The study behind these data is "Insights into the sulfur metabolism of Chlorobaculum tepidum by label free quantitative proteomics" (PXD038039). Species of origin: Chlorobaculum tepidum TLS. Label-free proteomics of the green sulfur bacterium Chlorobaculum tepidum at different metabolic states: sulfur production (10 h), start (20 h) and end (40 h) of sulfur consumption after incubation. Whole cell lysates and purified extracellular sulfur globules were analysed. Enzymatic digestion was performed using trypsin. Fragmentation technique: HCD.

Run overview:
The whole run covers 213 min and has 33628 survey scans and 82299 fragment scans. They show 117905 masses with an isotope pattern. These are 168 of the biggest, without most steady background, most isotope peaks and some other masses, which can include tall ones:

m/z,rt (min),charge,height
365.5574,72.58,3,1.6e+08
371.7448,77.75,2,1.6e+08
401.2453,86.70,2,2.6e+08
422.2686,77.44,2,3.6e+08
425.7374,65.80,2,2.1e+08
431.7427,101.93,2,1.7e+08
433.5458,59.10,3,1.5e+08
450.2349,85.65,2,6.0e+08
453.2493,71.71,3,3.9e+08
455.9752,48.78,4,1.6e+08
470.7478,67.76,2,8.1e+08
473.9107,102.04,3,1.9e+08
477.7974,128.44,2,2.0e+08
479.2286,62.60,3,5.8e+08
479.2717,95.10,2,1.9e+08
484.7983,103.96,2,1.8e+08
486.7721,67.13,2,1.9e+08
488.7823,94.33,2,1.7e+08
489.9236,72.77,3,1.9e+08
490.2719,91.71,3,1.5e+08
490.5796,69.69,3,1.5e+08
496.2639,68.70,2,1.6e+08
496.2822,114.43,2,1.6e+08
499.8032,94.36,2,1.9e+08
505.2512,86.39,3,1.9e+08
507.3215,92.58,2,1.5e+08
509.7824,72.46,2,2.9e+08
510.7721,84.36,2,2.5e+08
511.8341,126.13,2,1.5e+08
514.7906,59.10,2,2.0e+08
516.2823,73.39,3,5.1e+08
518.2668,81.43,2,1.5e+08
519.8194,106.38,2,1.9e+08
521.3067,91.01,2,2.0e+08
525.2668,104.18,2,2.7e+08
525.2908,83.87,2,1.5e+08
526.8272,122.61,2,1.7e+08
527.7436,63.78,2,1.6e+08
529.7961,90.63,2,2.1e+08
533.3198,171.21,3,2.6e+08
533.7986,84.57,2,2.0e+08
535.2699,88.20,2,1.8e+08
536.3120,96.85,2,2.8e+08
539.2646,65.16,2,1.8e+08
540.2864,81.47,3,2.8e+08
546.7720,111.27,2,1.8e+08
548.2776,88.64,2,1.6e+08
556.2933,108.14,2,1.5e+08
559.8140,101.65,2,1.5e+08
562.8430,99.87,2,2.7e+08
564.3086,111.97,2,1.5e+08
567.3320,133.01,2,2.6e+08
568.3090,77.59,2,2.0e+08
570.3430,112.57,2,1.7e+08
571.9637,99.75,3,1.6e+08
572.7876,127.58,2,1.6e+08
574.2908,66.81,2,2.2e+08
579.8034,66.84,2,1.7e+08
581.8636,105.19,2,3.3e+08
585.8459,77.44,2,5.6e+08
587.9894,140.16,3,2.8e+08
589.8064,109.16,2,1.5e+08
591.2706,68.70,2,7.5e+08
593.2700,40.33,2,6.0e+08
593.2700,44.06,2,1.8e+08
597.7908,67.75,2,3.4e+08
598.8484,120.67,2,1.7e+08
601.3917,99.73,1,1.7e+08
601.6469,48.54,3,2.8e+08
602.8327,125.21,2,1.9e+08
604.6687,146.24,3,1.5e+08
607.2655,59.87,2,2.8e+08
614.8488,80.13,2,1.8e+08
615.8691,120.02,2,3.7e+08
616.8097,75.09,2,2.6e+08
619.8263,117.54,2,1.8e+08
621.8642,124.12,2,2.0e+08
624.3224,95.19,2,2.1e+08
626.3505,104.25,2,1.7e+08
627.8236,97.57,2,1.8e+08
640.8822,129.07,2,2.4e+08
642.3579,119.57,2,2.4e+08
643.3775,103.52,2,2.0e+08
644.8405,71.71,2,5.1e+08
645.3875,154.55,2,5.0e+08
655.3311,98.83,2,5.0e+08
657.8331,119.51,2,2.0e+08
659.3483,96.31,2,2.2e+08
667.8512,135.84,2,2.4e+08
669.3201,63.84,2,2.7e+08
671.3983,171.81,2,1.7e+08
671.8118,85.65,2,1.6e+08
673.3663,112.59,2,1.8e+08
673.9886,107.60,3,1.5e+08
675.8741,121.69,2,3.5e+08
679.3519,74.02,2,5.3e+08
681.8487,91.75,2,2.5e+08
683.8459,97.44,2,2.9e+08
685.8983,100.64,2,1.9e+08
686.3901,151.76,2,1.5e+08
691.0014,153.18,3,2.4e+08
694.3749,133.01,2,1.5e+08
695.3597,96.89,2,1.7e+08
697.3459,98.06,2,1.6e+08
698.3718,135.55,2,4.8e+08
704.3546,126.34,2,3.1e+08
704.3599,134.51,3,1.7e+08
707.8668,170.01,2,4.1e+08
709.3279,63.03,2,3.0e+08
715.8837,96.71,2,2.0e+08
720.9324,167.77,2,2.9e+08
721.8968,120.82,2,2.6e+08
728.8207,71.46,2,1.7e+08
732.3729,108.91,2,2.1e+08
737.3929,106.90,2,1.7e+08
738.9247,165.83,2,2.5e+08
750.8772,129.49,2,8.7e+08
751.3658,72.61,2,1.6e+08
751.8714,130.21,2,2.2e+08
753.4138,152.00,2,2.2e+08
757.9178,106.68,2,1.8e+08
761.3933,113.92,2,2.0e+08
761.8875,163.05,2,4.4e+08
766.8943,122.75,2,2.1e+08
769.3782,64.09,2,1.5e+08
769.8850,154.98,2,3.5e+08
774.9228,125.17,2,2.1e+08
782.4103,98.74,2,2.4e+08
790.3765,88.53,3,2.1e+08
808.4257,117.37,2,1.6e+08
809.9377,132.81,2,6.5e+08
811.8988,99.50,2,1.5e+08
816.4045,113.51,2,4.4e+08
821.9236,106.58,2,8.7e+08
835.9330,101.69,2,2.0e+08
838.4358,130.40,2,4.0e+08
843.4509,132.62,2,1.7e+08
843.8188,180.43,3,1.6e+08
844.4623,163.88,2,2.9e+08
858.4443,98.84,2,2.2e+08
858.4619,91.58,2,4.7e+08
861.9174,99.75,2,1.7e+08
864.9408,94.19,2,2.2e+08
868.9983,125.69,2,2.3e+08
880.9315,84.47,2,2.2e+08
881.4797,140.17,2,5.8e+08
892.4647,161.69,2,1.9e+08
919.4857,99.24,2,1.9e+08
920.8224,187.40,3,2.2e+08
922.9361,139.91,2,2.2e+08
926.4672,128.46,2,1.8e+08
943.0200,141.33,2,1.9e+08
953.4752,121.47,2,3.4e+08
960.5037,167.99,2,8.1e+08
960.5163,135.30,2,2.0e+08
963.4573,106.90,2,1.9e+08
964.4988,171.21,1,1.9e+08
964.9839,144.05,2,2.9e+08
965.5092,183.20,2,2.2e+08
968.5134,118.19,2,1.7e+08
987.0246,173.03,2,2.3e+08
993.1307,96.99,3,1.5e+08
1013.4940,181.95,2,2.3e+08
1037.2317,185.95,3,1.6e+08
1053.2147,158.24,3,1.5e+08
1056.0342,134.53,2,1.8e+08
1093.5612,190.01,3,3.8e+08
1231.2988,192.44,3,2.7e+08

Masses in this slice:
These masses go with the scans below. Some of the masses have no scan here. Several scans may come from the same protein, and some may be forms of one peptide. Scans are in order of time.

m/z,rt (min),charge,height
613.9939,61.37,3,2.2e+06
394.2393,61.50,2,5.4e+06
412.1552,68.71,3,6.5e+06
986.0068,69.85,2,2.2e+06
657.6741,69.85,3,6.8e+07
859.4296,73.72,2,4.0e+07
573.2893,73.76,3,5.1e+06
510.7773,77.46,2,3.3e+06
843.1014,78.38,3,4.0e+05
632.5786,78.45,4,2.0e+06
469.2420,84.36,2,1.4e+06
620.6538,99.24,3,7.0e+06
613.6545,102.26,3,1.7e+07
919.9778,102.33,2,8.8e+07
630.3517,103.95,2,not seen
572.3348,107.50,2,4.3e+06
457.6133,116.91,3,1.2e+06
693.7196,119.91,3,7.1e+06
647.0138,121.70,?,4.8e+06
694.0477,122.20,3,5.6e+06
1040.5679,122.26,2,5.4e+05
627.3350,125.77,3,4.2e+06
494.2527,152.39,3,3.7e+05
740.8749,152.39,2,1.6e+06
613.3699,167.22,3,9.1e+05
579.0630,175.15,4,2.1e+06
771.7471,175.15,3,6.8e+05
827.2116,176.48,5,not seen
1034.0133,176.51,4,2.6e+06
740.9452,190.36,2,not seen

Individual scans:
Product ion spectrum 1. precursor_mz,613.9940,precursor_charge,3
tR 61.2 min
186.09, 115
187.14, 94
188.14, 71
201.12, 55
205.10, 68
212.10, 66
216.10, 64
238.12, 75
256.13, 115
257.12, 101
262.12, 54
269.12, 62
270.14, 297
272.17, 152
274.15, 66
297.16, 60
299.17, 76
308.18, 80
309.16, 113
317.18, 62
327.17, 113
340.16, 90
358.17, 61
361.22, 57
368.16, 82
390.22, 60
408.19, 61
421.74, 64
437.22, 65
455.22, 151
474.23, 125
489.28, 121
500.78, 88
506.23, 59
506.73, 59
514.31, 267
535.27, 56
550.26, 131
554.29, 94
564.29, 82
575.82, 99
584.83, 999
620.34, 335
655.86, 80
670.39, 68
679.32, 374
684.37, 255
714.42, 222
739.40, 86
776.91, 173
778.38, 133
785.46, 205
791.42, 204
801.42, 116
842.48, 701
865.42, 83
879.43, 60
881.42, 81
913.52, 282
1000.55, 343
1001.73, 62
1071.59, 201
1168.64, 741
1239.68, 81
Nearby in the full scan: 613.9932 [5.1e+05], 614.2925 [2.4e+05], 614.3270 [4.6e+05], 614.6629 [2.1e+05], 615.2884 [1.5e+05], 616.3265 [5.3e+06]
What each peak is: y2 (272.17), y5 (514.31), y6++ (308.18), y7 (714.42), y8 (785.46), y9 (842.48), y9++ (421.74), y10 (913.52), y11 (1000.55), y11++ (500.78), y12 (1071.59), y13 (1168.64), y13++ (584.83), y14 (1239.68), y14++ (620.34), y15++ (655.86), y16++ (684.37), y18++ (776.91), y13-H2O++ (575.82), y17-H2O++ (739.40), b3-H2O (270.14), b4-H2O (327.17), b5-H2O (455.22), internal GQ (186.09), internal SL (201.12), internal SAG (216.10), internal PAS-H2O (238.12), internal PAS (256.13), internal QGA (257.12), internal GAAP (297.16), internal LGQ (299.17)
Ranked matches:
- SSLGQGAAPASAGAVTGGKPR (prob. 0.99)

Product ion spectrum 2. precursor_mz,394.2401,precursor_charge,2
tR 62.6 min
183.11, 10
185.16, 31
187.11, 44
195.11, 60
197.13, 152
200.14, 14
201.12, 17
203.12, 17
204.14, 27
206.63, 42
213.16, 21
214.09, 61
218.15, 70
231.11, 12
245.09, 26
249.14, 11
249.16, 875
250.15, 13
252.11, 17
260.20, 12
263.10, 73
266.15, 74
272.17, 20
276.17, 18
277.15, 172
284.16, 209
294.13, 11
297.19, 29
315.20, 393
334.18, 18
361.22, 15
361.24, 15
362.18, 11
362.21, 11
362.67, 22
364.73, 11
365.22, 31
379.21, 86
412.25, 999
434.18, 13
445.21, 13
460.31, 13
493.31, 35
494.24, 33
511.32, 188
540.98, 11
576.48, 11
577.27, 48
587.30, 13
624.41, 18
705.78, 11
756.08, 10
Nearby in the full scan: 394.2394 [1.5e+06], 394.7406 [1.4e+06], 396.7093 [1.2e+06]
What each peak is: y2 (218.15), y3 (315.20), y4 (412.25), y4++ (206.63), y5 (511.32), y6 (624.41), b2 (277.15), y2-H2O (200.14), y2-NH3 (201.12), y3-H2O (297.19), a2 (249.16), internal IV-CO (185.16), internal PP (195.11), internal VP (197.13), internal IV (213.16), internal PPA (266.15), internal VPPA (365.22)
Ranked matches:
- YIVPPAK (prob. 0.99)

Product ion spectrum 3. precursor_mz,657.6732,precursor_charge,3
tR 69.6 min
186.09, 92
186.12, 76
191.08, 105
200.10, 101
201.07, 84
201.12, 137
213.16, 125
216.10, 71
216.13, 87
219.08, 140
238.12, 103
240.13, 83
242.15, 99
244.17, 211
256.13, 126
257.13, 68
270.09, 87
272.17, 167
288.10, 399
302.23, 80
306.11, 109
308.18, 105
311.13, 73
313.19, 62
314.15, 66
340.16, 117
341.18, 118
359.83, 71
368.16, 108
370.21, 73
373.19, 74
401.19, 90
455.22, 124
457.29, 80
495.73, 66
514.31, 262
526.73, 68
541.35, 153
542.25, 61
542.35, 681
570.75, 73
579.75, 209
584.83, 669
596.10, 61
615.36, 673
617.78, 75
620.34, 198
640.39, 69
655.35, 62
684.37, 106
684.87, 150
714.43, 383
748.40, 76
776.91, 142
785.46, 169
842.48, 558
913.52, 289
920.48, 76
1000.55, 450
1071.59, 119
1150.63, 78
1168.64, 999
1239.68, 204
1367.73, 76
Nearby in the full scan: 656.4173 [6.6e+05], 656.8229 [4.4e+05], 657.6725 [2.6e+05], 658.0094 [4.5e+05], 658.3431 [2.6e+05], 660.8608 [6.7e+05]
Compared with scan 1, this peptide measures about 131.04 Da heavier. The peaks in common include scan 1's y11, y12, y13, y13++, y14, y14++, y16++ and y18++.
What each peak is: y2 (272.17), y4 (457.29), y5 (514.31), y6 (615.36), y6++ (308.18), y7 (714.43), y8 (785.46), y9 (842.48), y10 (913.52), y11 (1000.55), y12 (1071.59), y13 (1168.64), y13++ (584.83), y14 (1239.68), y14++ (620.34), y16 (1367.73), y16++ (684.37), y17++ (748.40), y18++ (776.91), y21++ (920.48), b2 (219.08), b3 (306.11), y13-H2O (1150.63), b2-H2O (201.07), b3-H2O (288.10), b4-H2O (401.19), a2 (191.08), internal GQ (186.09), internal GK (186.12), internal GAA (200.10), internal SL (201.12), internal SAG (216.10), internal PAS-H2O (238.12), internal AAP (240.13), internal PAS (256.13), internal QGA (257.13), internal GQGA (314.15), internal PASAGA (455.22), y16++ M+1 (684.87)
Ranked matches:
- MSSLGQGAAPASAGAVTGGKPR (prob. 0.99)

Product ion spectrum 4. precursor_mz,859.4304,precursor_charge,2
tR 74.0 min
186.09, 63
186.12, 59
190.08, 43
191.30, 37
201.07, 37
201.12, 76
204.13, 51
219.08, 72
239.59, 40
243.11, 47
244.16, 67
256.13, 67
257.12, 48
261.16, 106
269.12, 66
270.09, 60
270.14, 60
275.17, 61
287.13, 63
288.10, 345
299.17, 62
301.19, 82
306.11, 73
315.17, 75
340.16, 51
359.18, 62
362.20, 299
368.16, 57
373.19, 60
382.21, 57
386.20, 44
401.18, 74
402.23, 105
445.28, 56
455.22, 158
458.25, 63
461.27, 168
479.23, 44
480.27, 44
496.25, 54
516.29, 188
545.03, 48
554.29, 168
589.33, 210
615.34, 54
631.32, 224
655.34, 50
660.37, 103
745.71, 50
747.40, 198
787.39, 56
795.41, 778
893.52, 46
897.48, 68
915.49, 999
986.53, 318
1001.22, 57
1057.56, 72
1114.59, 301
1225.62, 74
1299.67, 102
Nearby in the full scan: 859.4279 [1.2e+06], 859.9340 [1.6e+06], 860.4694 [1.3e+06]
Compared with scan 3, this peptide measures about 253.15 Da lighter. Shared peaks include scan 3's b2 and b3. Shifted by that mass: that scan's y4 to 204.13 (y2 here), y5 to 261.16 (y3 here), y6 to 362.20 (y4 here), y7 to 461.27 (y5 here), y9 to 589.33 (y7 here).
What each peak is: y2 (204.13), y3 (261.16), y4 (362.20), y5 (461.27), y7 (589.33), y8 (660.37), y9 (747.40), y11 (915.49), y11++ (458.25), y12 (986.53), y13 (1057.56), y14 (1114.59), y16 (1299.67), b2 (219.08), b3 (306.11), y2-H2O (186.12), y11-H2O (897.48), y15-NH3 (1225.62), b2-H2O (201.07), b3-H2O (288.10), b4-H2O (401.18), internal GQ (186.09), internal SL (201.12), internal GQG (243.11), internal PAS (256.13), internal QGA (257.12), internal ASAG (287.13), internal LGQ (299.17), internal VTGG (315.17), internal SLGQ (386.20), internal PASAGA (455.22)
Ranked matches:
- MSSLGQGAAPASAGAVTGGK (prob. 0.99)

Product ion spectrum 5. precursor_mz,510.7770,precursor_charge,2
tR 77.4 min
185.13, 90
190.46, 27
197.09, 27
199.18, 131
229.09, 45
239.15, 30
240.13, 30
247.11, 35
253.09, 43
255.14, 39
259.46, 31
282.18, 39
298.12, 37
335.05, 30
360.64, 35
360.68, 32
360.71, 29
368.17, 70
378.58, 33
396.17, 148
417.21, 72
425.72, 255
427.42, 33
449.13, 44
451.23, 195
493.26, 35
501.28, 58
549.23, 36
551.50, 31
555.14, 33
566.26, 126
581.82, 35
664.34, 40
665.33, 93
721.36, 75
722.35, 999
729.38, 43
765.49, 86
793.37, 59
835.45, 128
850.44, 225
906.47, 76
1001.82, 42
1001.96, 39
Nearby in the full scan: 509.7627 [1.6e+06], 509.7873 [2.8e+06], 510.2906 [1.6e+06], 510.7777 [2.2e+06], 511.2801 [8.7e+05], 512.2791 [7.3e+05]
What each peak is: y3 (451.23), y4 (566.26), y5 (665.33), y6 (722.35), y7 (850.44), y7++ (425.72), y7-NH3++ (417.21), b3-NH3 (282.18)
Ranked matches:
- GLKGVDFER (prob. 0.99)

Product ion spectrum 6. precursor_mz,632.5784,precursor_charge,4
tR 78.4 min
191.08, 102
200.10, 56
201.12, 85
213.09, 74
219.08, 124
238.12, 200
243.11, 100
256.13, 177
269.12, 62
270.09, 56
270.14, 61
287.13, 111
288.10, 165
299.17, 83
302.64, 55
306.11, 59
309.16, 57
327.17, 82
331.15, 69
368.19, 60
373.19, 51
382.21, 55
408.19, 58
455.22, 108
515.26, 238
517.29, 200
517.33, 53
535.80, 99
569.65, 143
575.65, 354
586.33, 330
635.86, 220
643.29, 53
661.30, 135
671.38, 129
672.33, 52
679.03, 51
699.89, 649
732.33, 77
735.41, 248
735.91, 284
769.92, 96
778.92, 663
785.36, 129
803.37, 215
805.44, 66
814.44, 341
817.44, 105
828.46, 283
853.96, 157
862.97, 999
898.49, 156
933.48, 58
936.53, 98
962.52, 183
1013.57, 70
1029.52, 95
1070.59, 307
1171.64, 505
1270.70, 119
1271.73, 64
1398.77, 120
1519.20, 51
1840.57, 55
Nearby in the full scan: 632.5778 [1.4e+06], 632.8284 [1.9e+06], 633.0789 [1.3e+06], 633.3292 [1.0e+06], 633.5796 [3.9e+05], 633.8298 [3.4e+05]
Compared with scan 3, the neutral mass is about 556.29 Da heavier. Recurring here: scan 3's b2 and b3. Moved by the same mass, divided by the ion's charge: scan 3's y2 to 828.46 (y7 here), y4 to 1013.57 (y9 here), y5 to 1070.59 (y10 here), y6 to 1171.64 (y11 here), y6++ to 586.33 (y11++ here).
What each peak is: y7 (828.46), y9 (1013.57), y10 (1070.59), y10++ (535.80), y11 (1171.64), y11++ (586.33), y12 (1270.70), y12++ (635.86), y13++ (671.38), y14 (1398.77), y14++ (699.89), y15++ (735.41), y16++ (778.92), y17++ (814.44), y18++ (862.97), y18+++ (575.65), y19++ (898.49), y21++ (962.52), b2 (219.08), b3 (306.11), b7 (661.30), b8 (732.33), b9 (803.37), y16-H2O++ (769.92), y17-H2O++ (805.44), y18-H2O++ (853.96), b3-H2O (288.10), b7-H2O (643.29), b9-H2O (785.36), a2 (191.08), internal GAA (200.10), internal SL (201.12), internal PAS-H2O (238.12), internal GQG (243.11), internal PAS (256.13), internal ASAG (287.13), internal LGQ (299.17), internal APAS (327.17), internal PASAGA (455.22), y15++ M+1 (735.91)
Ranked matches:
- MSSLGQGAAPASAGAVTGGKPREEGLK (prob. 0.99)

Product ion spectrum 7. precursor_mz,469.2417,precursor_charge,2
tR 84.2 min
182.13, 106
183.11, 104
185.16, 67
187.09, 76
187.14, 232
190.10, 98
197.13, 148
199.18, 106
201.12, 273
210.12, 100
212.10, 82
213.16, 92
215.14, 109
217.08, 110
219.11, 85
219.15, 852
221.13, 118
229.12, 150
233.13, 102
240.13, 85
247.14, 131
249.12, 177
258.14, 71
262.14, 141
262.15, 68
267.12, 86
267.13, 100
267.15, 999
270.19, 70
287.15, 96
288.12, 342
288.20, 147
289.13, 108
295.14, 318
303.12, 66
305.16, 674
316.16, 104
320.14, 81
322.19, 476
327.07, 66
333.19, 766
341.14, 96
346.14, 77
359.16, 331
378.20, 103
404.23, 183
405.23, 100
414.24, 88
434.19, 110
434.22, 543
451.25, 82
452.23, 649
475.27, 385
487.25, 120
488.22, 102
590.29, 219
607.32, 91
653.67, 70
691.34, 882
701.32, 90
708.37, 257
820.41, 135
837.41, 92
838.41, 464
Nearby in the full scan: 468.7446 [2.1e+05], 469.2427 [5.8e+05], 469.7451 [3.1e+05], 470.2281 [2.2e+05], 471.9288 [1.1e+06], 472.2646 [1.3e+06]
What each peak is: y2 (333.19), y3 (404.23), y4 (475.27), y5 (590.29), y6 (691.34), y7 (838.41), b2 (247.14), y2-NH3 (316.16), a2 (219.15), internal TDA (288.12), internal TDAA (359.16)
Ranked matches:
- VFTDAAWK (prob. 0.99)

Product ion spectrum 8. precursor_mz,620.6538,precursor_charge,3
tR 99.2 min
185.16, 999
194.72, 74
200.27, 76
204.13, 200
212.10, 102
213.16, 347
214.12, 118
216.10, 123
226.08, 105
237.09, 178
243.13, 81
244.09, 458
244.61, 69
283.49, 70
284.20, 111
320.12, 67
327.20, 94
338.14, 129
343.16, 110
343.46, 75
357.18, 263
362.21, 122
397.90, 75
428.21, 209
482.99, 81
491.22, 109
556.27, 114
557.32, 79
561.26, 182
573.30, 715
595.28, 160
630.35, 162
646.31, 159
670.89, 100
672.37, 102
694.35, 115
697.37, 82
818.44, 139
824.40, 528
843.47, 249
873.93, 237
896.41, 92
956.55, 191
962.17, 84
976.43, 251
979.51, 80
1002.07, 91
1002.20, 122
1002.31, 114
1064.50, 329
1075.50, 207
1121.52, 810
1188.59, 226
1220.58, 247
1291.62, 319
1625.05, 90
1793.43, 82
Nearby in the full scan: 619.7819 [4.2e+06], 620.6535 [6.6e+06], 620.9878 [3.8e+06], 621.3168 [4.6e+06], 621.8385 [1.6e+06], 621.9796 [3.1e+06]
What each peak is: y2 (204.13), y4 (362.21), y6 (573.30), y7 (672.37), y9 (896.41), y11 (1064.50), y12 (1121.52), y12++ (561.26), y13 (1220.58), y14 (1291.62), y14++ (646.31), y17++ (824.40), y18++ (873.93), b2 (213.16), b3 (327.20), b12 (1188.59), y6-NH3 (556.27), y15-NH3++ (694.35), a2 (185.16), internal PN (212.10), internal VN (214.12), internal GTG (216.10), internal NE-H2O (226.08), internal EL (243.13), internal NE (244.09), internal LAV (284.20), internal VNE (343.16), internal NEL (357.18), internal NELA (428.21)
Ranked matches:
- IVNELAVGPASDVPNGTGK with a sodium ion in place of a proton (+21.982 Da); the site is not settled (prob. 0.90)

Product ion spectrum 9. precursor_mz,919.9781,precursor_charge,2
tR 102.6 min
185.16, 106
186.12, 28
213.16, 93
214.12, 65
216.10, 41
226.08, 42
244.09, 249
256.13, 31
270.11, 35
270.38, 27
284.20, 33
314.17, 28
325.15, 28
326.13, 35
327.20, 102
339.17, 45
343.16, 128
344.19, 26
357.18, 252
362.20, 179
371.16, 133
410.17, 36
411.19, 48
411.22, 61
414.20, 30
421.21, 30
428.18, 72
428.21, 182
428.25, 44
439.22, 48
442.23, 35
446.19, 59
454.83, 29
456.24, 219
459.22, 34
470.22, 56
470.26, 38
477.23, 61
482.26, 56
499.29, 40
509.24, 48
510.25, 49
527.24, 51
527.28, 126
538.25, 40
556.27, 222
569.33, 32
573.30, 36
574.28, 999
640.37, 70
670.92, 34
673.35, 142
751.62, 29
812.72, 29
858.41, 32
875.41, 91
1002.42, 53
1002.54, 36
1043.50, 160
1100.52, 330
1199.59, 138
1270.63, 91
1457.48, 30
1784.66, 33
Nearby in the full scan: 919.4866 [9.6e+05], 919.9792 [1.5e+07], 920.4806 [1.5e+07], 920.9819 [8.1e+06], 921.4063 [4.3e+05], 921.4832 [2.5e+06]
Against scan 8, this peptide measures about 21.00 Da lighter. The peaks in common include scan 8's b2, b3 and y4. Moved by the same mass: scan 8's y9 to 875.41, y11 to 1043.50, y12 to 1100.52, y13 to 1199.59, y14 to 1270.63.
What each peak is: y4 (362.20), y5 (477.23), y6 (574.28), y7 (673.35), y9 (875.41), y11 (1043.50), y12 (1100.52), y13 (1199.59), y14 (1270.63), b2 (213.16), b3 (327.20), b4 (456.24), b5 (569.33), b6 (640.37), y2-H2O (186.12), y4-H2O (344.19), y5-H2O (459.22), y6-H2O (556.27), b4-NH3 (439.22), a2 (185.16), a4 (428.25), internal VN (214.12), internal GTG (216.10), internal NE-H2O (226.08), internal NE (244.09), internal PAS (256.13), internal PN[Deamidated]G (270.11), internal LAV (284.20), internal ELA (314.17), internal VNE-H2O (325.15), internal NEL-H2O (339.17), internal VNE (343.16), internal NEL (357.18), internal PASD (371.16), internal PN[Deamidated]GTG (428.18), internal NELA (428.21), internal PASDV (470.22)
Ranked matches:
- IVNELAVGPASDVPN[Deamidated]GTGK (prob. 0.99)

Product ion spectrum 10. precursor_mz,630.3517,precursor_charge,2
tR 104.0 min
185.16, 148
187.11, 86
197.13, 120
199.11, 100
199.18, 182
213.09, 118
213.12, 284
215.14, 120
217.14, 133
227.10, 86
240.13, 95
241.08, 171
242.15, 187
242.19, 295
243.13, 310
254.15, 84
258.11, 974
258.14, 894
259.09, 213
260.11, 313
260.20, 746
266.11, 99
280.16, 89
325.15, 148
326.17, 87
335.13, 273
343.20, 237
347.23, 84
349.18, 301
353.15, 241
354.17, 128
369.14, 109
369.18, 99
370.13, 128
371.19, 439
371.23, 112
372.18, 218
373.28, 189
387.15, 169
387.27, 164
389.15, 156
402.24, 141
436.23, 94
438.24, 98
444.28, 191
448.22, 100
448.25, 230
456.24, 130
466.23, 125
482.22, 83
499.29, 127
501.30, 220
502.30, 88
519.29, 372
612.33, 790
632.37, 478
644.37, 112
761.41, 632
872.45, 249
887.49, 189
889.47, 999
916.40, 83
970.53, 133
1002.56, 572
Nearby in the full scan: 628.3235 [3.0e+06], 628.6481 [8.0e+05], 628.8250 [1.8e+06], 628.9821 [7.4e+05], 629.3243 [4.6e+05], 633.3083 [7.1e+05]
What each peak is: y3 (349.18), y4 (448.25), y5 (519.29), y6 (632.37), y7 (761.41), y8 (889.47), y9 (1002.56), b3 (258.14), b4 (371.23), b5 (499.29), y8-NH3 (872.45), y8-H2O++ (436.23), b3-H2O (240.13), internal LQE (371.19)
Ranked matches:
- SAVLQELAVSSR (prob. 0.99)

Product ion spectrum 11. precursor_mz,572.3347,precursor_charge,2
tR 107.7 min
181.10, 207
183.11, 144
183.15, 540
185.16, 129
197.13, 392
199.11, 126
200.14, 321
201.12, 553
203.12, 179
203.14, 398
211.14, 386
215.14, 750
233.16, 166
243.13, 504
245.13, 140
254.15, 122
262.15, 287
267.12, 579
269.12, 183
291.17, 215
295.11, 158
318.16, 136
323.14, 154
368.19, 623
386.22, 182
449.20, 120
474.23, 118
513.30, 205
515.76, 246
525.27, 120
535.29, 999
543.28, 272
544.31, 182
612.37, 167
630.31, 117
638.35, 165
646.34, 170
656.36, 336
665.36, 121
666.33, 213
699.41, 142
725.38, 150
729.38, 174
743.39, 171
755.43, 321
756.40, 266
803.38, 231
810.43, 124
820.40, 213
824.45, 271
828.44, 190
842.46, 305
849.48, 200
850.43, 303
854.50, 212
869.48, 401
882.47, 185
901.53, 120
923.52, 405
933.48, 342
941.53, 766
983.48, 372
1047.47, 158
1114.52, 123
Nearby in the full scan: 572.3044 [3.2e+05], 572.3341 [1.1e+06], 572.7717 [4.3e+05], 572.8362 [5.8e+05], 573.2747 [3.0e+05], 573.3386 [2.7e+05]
What each peak is: y2 (203.14), y9 (901.53), b2 (243.13), b5 (543.28), b6 (656.36), b7 (755.43), b8 (854.50), b9 (941.53), b5-H2O (525.27), b6-H2O (638.35), b9-H2O (923.52), a2 (215.14)
Ranked matches:
- IEDGKIVVSIA (prob. 0.99)

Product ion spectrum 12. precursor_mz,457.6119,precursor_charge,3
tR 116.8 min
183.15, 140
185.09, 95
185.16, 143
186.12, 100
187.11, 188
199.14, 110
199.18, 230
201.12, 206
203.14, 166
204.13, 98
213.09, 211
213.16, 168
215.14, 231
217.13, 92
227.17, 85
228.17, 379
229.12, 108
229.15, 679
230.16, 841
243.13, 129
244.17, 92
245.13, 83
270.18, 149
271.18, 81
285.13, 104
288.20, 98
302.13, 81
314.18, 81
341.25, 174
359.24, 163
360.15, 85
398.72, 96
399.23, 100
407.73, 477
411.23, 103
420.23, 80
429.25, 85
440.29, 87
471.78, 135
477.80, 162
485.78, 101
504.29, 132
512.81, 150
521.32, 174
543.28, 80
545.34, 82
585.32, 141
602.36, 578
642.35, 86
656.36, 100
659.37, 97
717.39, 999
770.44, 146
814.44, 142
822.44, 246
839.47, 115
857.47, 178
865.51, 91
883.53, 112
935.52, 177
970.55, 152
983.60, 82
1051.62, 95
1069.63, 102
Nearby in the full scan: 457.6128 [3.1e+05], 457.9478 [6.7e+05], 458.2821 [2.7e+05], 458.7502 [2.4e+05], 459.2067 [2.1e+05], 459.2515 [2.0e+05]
Against scan 11, this peptide measures about 227.16 Da heavier. Shared peaks include that scan's y2. Shifted by that mass: that scan's b5 to 770.44 (b7 here), b6 to 883.53 (b8 here).
What each peak is: y2 (203.14), b2 (228.17), b3 (341.25), b5 (585.32), b6 (642.35), b7 (770.44), b8 (883.53), b8-H2O (865.51)
Ranked matches:
- VKIEDGKIVVSIA (prob. 0.90)

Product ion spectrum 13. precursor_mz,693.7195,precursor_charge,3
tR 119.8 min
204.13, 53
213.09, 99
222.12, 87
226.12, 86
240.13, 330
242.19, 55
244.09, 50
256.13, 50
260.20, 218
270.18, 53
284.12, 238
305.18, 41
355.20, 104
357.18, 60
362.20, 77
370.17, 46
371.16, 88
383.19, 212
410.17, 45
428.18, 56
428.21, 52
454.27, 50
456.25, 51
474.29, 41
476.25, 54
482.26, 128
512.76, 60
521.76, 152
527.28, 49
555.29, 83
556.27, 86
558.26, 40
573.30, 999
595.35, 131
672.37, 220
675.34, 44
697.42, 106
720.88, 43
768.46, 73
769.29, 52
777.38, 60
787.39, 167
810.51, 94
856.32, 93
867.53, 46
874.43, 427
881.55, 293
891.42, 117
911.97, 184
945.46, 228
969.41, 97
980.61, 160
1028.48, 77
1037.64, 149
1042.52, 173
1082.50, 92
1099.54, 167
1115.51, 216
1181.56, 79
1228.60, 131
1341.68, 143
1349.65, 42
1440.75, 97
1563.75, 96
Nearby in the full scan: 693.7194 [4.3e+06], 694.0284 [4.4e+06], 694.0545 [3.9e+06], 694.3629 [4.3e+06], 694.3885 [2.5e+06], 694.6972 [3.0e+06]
Against scan 8, this peptide measures about 219.20 Da heavier. Recurring here: scan 8's y2, y4, y6 and y7.
What each peak is: y2 (204.13), y3 (305.18), y4 (362.20), y5 (476.25), y6 (573.30), y7 (672.37), y8 (787.39), y9 (874.43), y10 (945.46), y11 (1042.52), y11++ (521.76), y12 (1099.54), b2 (242.19), b6 (697.42), b7 (810.51), b8 (881.55), b9 (980.61), b10 (1037.64), y6-H2O (555.29), y6-NH3 (556.27), y11-H2O++ (512.76), internal GPA (226.12), internal NE (244.09), internal PAS (256.13), internal NEL (357.18), internal PNGT (370.17), internal PASD (371.16), internal NELA (428.21), internal IVNE (456.25)
Ranked matches:
- IKIVNELAVGPASDVPNGTGK (prob. 0.99)
Likely also present: EKPDAVVLISHNGMDVDIK (3+), giving y2 (260.20), b3 (355.20), y4 (474.29), y7 (777.38), y8 (891.42), y9 (1028.48), y10 (1115.51), y11 (1228.60), y12 (1341.68), y13 (1440.75)

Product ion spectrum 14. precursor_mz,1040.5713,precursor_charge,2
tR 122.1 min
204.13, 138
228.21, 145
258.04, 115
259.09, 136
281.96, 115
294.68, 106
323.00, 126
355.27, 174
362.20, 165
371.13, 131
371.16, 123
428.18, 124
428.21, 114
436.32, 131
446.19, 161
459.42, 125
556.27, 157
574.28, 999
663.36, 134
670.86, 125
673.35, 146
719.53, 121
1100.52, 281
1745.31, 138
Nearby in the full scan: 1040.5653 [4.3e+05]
Relative to scan 13, the neutral mass is about 0.99 Da heavier. Recurring here: scan 13's y2 and y4. Moved by the same mass: scan 13's y6 to 574.28, y7 to 673.35, y12 to 1100.52.
What each peak is: y2 (204.13), y4 (362.20), y6 (574.28), y7 (673.35), y12 (1100.52), b3 (355.27), y6-H2O (556.27), internal PASD (371.16), internal PN[Deamidated]GTG (428.18), internal NELA (428.21)
Ranked matches:
- IKIVNELAVGPASDVPN[Deamidated]GTGK (prob. 0.90)

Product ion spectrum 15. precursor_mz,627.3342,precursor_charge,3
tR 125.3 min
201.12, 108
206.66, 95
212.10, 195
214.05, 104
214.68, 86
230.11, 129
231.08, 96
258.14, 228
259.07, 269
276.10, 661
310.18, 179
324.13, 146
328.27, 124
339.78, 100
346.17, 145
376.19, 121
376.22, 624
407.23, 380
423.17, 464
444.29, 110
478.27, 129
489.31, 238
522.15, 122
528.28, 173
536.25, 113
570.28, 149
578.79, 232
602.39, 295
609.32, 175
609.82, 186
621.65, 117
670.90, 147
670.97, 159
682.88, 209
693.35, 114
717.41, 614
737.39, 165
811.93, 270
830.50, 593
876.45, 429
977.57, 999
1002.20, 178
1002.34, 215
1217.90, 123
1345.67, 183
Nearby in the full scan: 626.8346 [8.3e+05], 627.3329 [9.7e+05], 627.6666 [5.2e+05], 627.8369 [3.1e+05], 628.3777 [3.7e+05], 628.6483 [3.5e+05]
What each peak is: y2 (310.18), y3 (407.23), y4 (478.27), y11++ (682.88), y13++ (811.93), y14++ (876.45), b2 (258.14), b9++ (578.79), b12++ (737.39), b9-NH3++ (570.28), b11-NH3++ (693.35), precursor-NH3+++ (621.65)
Ranked matches:
- KEEELREIEVFAPYK (prob. 0.99)
Likely also present: M[Oxidation]QFIDLITQK (2+), giving b2 (276.10), y3 (376.22), b3 (423.17), y4 (489.31), b4 (536.25), y5 (602.39), y6 (717.41), y7 (830.50), y8 (977.57)

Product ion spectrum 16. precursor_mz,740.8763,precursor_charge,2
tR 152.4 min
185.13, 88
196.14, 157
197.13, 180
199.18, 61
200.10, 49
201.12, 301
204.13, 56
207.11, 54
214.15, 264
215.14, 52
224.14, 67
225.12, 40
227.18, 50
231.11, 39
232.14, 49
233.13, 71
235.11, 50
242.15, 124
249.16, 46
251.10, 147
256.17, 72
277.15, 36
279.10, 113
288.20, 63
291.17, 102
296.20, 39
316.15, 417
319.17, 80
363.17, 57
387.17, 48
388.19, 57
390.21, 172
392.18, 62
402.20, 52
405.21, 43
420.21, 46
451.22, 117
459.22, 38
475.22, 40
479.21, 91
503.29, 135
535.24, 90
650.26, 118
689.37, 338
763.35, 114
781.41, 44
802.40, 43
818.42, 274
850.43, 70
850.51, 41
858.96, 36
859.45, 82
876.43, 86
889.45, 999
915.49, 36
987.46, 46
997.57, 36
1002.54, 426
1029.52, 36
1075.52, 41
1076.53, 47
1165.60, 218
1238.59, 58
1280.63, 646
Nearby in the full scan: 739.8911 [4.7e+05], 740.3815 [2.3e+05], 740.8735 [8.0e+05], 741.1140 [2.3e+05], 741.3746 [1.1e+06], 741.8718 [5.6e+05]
What each peak is: y2 (232.14), y3 (319.17), y4 (390.21), y5 (503.29), y6 (689.37), y7 (818.42), y8 (889.45), y9 (1002.54), y10 (1165.60), y11 (1280.63), b2 (201.12), b3 (316.15), b4 (479.21), a4 (451.22), internal IA (185.13), internal YI-CO (249.16), internal DY-CO (251.10), internal YI (277.15), internal DY (279.10), internal AEW (387.17), internal DYI (392.18)
Ranked matches:
- TVDYIAEWIASGR (prob. 0.99)

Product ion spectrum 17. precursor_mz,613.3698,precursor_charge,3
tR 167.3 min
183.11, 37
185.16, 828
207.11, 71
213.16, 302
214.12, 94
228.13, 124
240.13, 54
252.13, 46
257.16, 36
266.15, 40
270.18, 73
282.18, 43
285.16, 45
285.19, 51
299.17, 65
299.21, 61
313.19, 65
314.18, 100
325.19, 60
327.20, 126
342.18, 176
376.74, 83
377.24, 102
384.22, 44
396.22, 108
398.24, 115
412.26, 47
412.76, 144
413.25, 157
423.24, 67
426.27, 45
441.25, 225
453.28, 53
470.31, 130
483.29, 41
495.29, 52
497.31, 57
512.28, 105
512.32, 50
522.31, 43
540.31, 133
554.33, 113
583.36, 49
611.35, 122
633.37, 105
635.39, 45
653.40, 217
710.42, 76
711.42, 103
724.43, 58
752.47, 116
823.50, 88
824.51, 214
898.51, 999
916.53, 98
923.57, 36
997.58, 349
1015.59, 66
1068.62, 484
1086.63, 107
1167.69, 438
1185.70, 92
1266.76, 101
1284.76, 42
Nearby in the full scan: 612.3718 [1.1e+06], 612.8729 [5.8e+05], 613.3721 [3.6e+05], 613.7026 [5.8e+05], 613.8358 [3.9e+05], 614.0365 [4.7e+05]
What each peak is: y4 (470.31), y5 (633.37), y8 (916.53), y9 (1015.59), y10 (1086.63), y11 (1185.70), y12 (1284.76), b2 (213.16), b3 (270.18), b4 (327.20), b5 (426.27), b6 (483.29), b7 (554.33), b8 (653.40), b9 (752.47), b10 (823.50), y2-NH3 (257.16), y4-NH3 (453.28), y8-H2O (898.51), y9-H2O (997.58), y10-H2O (1068.62), y11-H2O (1167.69), y12-H2O (1266.76), b8-H2O (635.39), a2 (185.16), a4 (299.21), internal VGG (214.12), internal VGA (228.13), internal GVGA (285.16), internal VGGV (313.19)
Ranked matches:
- IVGGVGAVVAVST[Dehydrated]LYPVVR (prob. 0.55)
- IVGGVGAVVAVS[Dehydrated]TLYPVVR (prob. 0.30)

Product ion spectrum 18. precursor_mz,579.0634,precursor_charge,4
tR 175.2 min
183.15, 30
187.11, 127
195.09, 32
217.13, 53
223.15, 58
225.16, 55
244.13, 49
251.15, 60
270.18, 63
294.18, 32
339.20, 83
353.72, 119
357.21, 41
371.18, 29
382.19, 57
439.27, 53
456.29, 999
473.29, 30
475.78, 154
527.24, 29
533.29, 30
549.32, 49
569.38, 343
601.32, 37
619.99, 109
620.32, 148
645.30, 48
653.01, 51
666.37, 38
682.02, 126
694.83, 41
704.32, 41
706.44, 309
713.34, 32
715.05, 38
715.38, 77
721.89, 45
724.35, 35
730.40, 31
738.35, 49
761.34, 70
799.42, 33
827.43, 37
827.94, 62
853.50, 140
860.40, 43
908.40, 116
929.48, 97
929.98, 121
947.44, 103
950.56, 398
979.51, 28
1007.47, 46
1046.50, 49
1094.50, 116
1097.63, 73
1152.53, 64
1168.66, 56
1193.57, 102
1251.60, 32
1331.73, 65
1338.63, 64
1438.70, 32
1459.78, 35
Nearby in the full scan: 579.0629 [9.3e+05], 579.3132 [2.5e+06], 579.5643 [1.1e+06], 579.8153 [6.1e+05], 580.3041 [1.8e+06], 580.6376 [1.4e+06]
What each peak is: y4 (456.29), y5 (569.38), y6 (706.44), y6++ (353.72), y7 (853.50), y8 (950.56), y8++ (475.78), y9 (1097.63), y9++ (549.32), y10 (1168.66), y11 (1331.73), y11++ (666.37), y12 (1459.78), y12++ (730.40), y14++ (827.43), y17+++ (653.01), y18+++ (682.02), y19+++ (715.05), b3 (270.18), b4 (357.21), b17++ (929.48), b17+++ (619.99), y4-NH3 (439.27), y12-NH3++ (721.89), b4-H2O (339.20), internal VS (187.11), internal GH (195.09), internal HI-CO (223.15), internal SVG (244.13), internal HI (251.15), internal PFH (382.19), b17+++ M+1 (620.32), y19+++ M+1 (715.38), y14++ M+1 (827.94), b17++ M+1 (929.98)
Ranked matches:
- GIVSVGFGHQYAFPFHIPIAR (prob. 0.99)

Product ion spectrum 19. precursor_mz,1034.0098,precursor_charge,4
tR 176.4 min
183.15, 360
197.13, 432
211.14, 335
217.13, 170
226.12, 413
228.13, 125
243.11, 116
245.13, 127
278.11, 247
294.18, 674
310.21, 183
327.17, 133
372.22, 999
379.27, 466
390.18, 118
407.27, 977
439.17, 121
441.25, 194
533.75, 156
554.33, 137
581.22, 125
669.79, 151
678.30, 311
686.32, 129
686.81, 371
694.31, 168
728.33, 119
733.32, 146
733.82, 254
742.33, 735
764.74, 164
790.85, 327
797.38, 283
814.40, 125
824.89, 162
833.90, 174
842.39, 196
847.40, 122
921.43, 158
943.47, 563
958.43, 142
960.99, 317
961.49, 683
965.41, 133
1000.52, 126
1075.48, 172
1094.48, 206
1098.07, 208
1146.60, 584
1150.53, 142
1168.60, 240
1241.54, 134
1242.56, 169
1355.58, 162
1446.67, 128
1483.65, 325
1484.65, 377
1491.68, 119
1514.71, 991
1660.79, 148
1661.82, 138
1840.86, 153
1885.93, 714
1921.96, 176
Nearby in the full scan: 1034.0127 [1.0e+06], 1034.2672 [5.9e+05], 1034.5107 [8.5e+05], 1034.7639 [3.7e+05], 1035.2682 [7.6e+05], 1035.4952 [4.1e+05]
What each peak is: y3 (372.22), y10 (1168.60), y12 (1446.67), y16 (1885.93), y16++ (943.47), y19++ (1098.07), y20++ (1146.60), y20+++ (764.74), b2 (278.11), b7 (842.39), b9 (1094.48), b10 (1241.54), b11 (1355.58), b11++ (678.30), b12 (1483.65), b12++ (742.33), b13++ (790.85), b14++ (847.40), b15 (1840.86), b11-NH3++ (669.79), b12-H2O++ (733.32), b12-NH3++ (733.82), a7 (814.40), internal PI-CO (183.15), internal PV (197.13), internal PI (211.14), internal FP-CO (217.13), internal QP (226.12), internal NQ (243.11), internal FP (245.13), internal PPV (294.18), internal PVI (310.21), internal PQT (327.17), internal FNQ (390.18), internal PPVI (407.27), internal HWD (439.17), internal FPPV (441.25), b12 M+1 (1484.65)
Ranked matches:
- YNAGLHWDHFNQPIFPPVIPQTLYDAVRPEEDPQK selected as M+1 (prob. 0.90)

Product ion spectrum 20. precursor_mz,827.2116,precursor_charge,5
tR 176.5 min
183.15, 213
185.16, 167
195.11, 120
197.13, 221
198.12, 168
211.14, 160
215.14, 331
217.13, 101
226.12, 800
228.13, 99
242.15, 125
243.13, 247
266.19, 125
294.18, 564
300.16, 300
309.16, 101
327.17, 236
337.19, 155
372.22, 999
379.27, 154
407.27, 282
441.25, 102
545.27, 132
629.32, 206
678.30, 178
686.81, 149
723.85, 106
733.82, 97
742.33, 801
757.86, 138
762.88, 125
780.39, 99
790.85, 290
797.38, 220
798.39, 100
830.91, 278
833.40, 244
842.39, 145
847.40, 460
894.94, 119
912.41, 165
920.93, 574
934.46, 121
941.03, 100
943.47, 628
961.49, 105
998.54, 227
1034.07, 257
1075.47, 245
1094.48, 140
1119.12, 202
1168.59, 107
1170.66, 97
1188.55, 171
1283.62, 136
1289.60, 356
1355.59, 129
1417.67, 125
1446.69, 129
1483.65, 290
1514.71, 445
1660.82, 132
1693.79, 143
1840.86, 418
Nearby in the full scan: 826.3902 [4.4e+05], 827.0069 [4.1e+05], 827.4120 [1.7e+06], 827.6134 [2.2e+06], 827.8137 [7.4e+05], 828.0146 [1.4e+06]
What each peak is: y3 (372.22), y10 (1168.59), y11 (1283.62), y12 (1446.69), y12++ (723.85), y13++ (780.39), y14 (1660.82), y14++ (830.91), y15++ (894.94), y16++ (943.47), y16+++ (629.32), b7 (842.39), b9 (1094.48), b11 (1355.59), b11++ (678.30), b12 (1483.65), b12++ (742.33), b13++ (790.85), b14 (1693.79), b14++ (847.40), b15 (1840.86), b15++ (920.93), y16-H2O++ (934.46), b12-NH3++ (733.82), b15-NH3++ (912.41), internal PI-CO (183.15), internal PP (195.11), internal PV (197.13), internal QP-CO (198.12), internal PI (211.14), internal TL (215.14), internal QP (226.12), internal AGL (242.15), internal PPV (294.18), internal PQT-H2O (309.16), internal PQT (327.17), internal PPVI (407.27), internal FPPV (441.25)
Ranked matches:
- YNAGLHWDHFNQPIFPPVIPQTLYDAVRPEEDPQK (prob. 0.90)

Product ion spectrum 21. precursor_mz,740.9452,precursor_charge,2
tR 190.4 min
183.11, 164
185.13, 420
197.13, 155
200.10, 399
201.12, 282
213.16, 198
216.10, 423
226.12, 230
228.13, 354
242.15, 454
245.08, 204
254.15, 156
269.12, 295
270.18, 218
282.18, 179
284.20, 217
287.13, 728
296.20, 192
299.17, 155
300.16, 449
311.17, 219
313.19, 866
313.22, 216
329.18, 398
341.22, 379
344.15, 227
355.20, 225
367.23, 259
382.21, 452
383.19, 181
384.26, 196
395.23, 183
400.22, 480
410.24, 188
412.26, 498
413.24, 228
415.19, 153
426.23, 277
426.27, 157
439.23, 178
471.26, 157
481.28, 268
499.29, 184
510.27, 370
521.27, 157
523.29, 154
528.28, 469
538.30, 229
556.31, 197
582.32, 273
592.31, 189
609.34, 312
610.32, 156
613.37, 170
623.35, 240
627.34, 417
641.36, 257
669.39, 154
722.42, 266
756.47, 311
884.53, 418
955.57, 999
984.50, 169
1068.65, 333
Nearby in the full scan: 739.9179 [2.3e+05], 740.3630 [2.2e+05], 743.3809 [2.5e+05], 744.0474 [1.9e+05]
What each peak is: y7 (756.47), y8 (884.53), y9 (955.57), y10 (1068.65), b3 (300.16), b4 (413.24), b4-H2O (395.23)
Ranked matches:
- LGELIAQAVINALR (prob. 0.90)

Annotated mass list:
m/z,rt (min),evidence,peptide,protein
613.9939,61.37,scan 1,SSLGQGAAPASAGAVTGGKPR,petC
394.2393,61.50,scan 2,YIVPPAK,petC
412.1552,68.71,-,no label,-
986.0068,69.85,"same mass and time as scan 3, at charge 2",MSSLGQGAAPASAGAVTGGKPR,petC
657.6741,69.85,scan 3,MSSLGQGAAPASAGAVTGGKPR,petC
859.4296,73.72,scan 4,MSSLGQGAAPASAGAVTGGK,petC
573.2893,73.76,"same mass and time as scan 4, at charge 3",MSSLGQGAAPASAGAVTGGK,petC
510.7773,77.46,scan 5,GLKGVDFER,petC
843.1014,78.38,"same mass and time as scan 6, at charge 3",MSSLGQGAAPASAGAVTGGKPREEGLK,petC
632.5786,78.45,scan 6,MSSLGQGAAPASAGAVTGGKPREEGLK,petC
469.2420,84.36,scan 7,VFTDAAWK,Glycosyltransferase (Q8KFI2)
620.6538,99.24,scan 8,"IVNELAVGPASDVPNGTGK plus a sodium ion in place of a proton (+21.982 Da), site not determined",petC
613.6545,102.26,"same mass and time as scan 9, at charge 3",IVNELAVGPASDVPN[Deamidated]GTGK,petC
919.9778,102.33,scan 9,IVNELAVGPASDVPN[Deamidated]GTGK,petC
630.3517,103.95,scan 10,SAVLQELAVSSR,Adenosylcobinamide amidohydrolase (Q8KFB3)
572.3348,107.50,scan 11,IEDGKIVVSIA,petC
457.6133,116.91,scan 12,VKIEDGKIVVSIA,petC
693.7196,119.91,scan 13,IKIVNELAVGPASDVPNGTGK,petC
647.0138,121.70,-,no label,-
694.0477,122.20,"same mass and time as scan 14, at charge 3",IKIVNELAVGPASDVPN[Deamidated]GTGK,petC
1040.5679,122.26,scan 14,IKIVNELAVGPASDVPN[Deamidated]GTGK,petC
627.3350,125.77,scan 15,KEEELREIEVFAPYK,Glycosyltransferase (Q8KFI2)
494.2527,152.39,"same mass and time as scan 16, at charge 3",TVDYIAEWIASGR,Glycosyltransferase (Q8KFI2)
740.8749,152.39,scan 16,TVDYIAEWIASGR,Glycosyltransferase (Q8KFI2)
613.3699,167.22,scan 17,IVGGVGAVVAVST[Dehydrated]LYPVVR (site uncertain),petC
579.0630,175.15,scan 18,GIVSVGFGHQYAFPFHIPIAR,Glycosyltransferase (Q8KFI2)
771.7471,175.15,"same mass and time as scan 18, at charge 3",GIVSVGFGHQYAFPFHIPIAR,Glycosyltransferase (Q8KFI2)
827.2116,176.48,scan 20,YNAGLHWDHFNQPIFPPVIPQTLYDAVRPEEDPQK,Glycosyltransferase (Q8KFI2)
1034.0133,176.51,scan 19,YNAGLHWDHFNQPIFPPVIPQTLYDAVRPEEDPQK selected as M+1,Glycosyltransferase (Q8KFI2)
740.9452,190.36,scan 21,LGELIAQAVINALR,Adenosylcobinamide amidohydrolase (Q8KFB3)

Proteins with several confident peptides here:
- Scans 1, 2, 3, 4, 5, 6, 8, 9, 11, 12, 13, 14 and 17: 11 peptides of Cytochrome b6-f complex iron-sulfur subunit (petC, Q9F722). These scans cover residues 13-45, 52-77, 79-99 and 169-181 of its 181 residues.
- Scans 7, 15, 16, 18, 19 and 20: 5 peptides of Glycosyltransferase (CT0344, Q8KFI2). These scans cover residues 119-133, 192-212, 229-263, 394-406 and 412-419 of its 428 residues.
- Scans 10 and 21: 2 peptides of Adenosylcobinamide amidohydrolase (CT0414, Q8KFB3). These scans cover residues 178-189 and 224-237 of its 380 residues.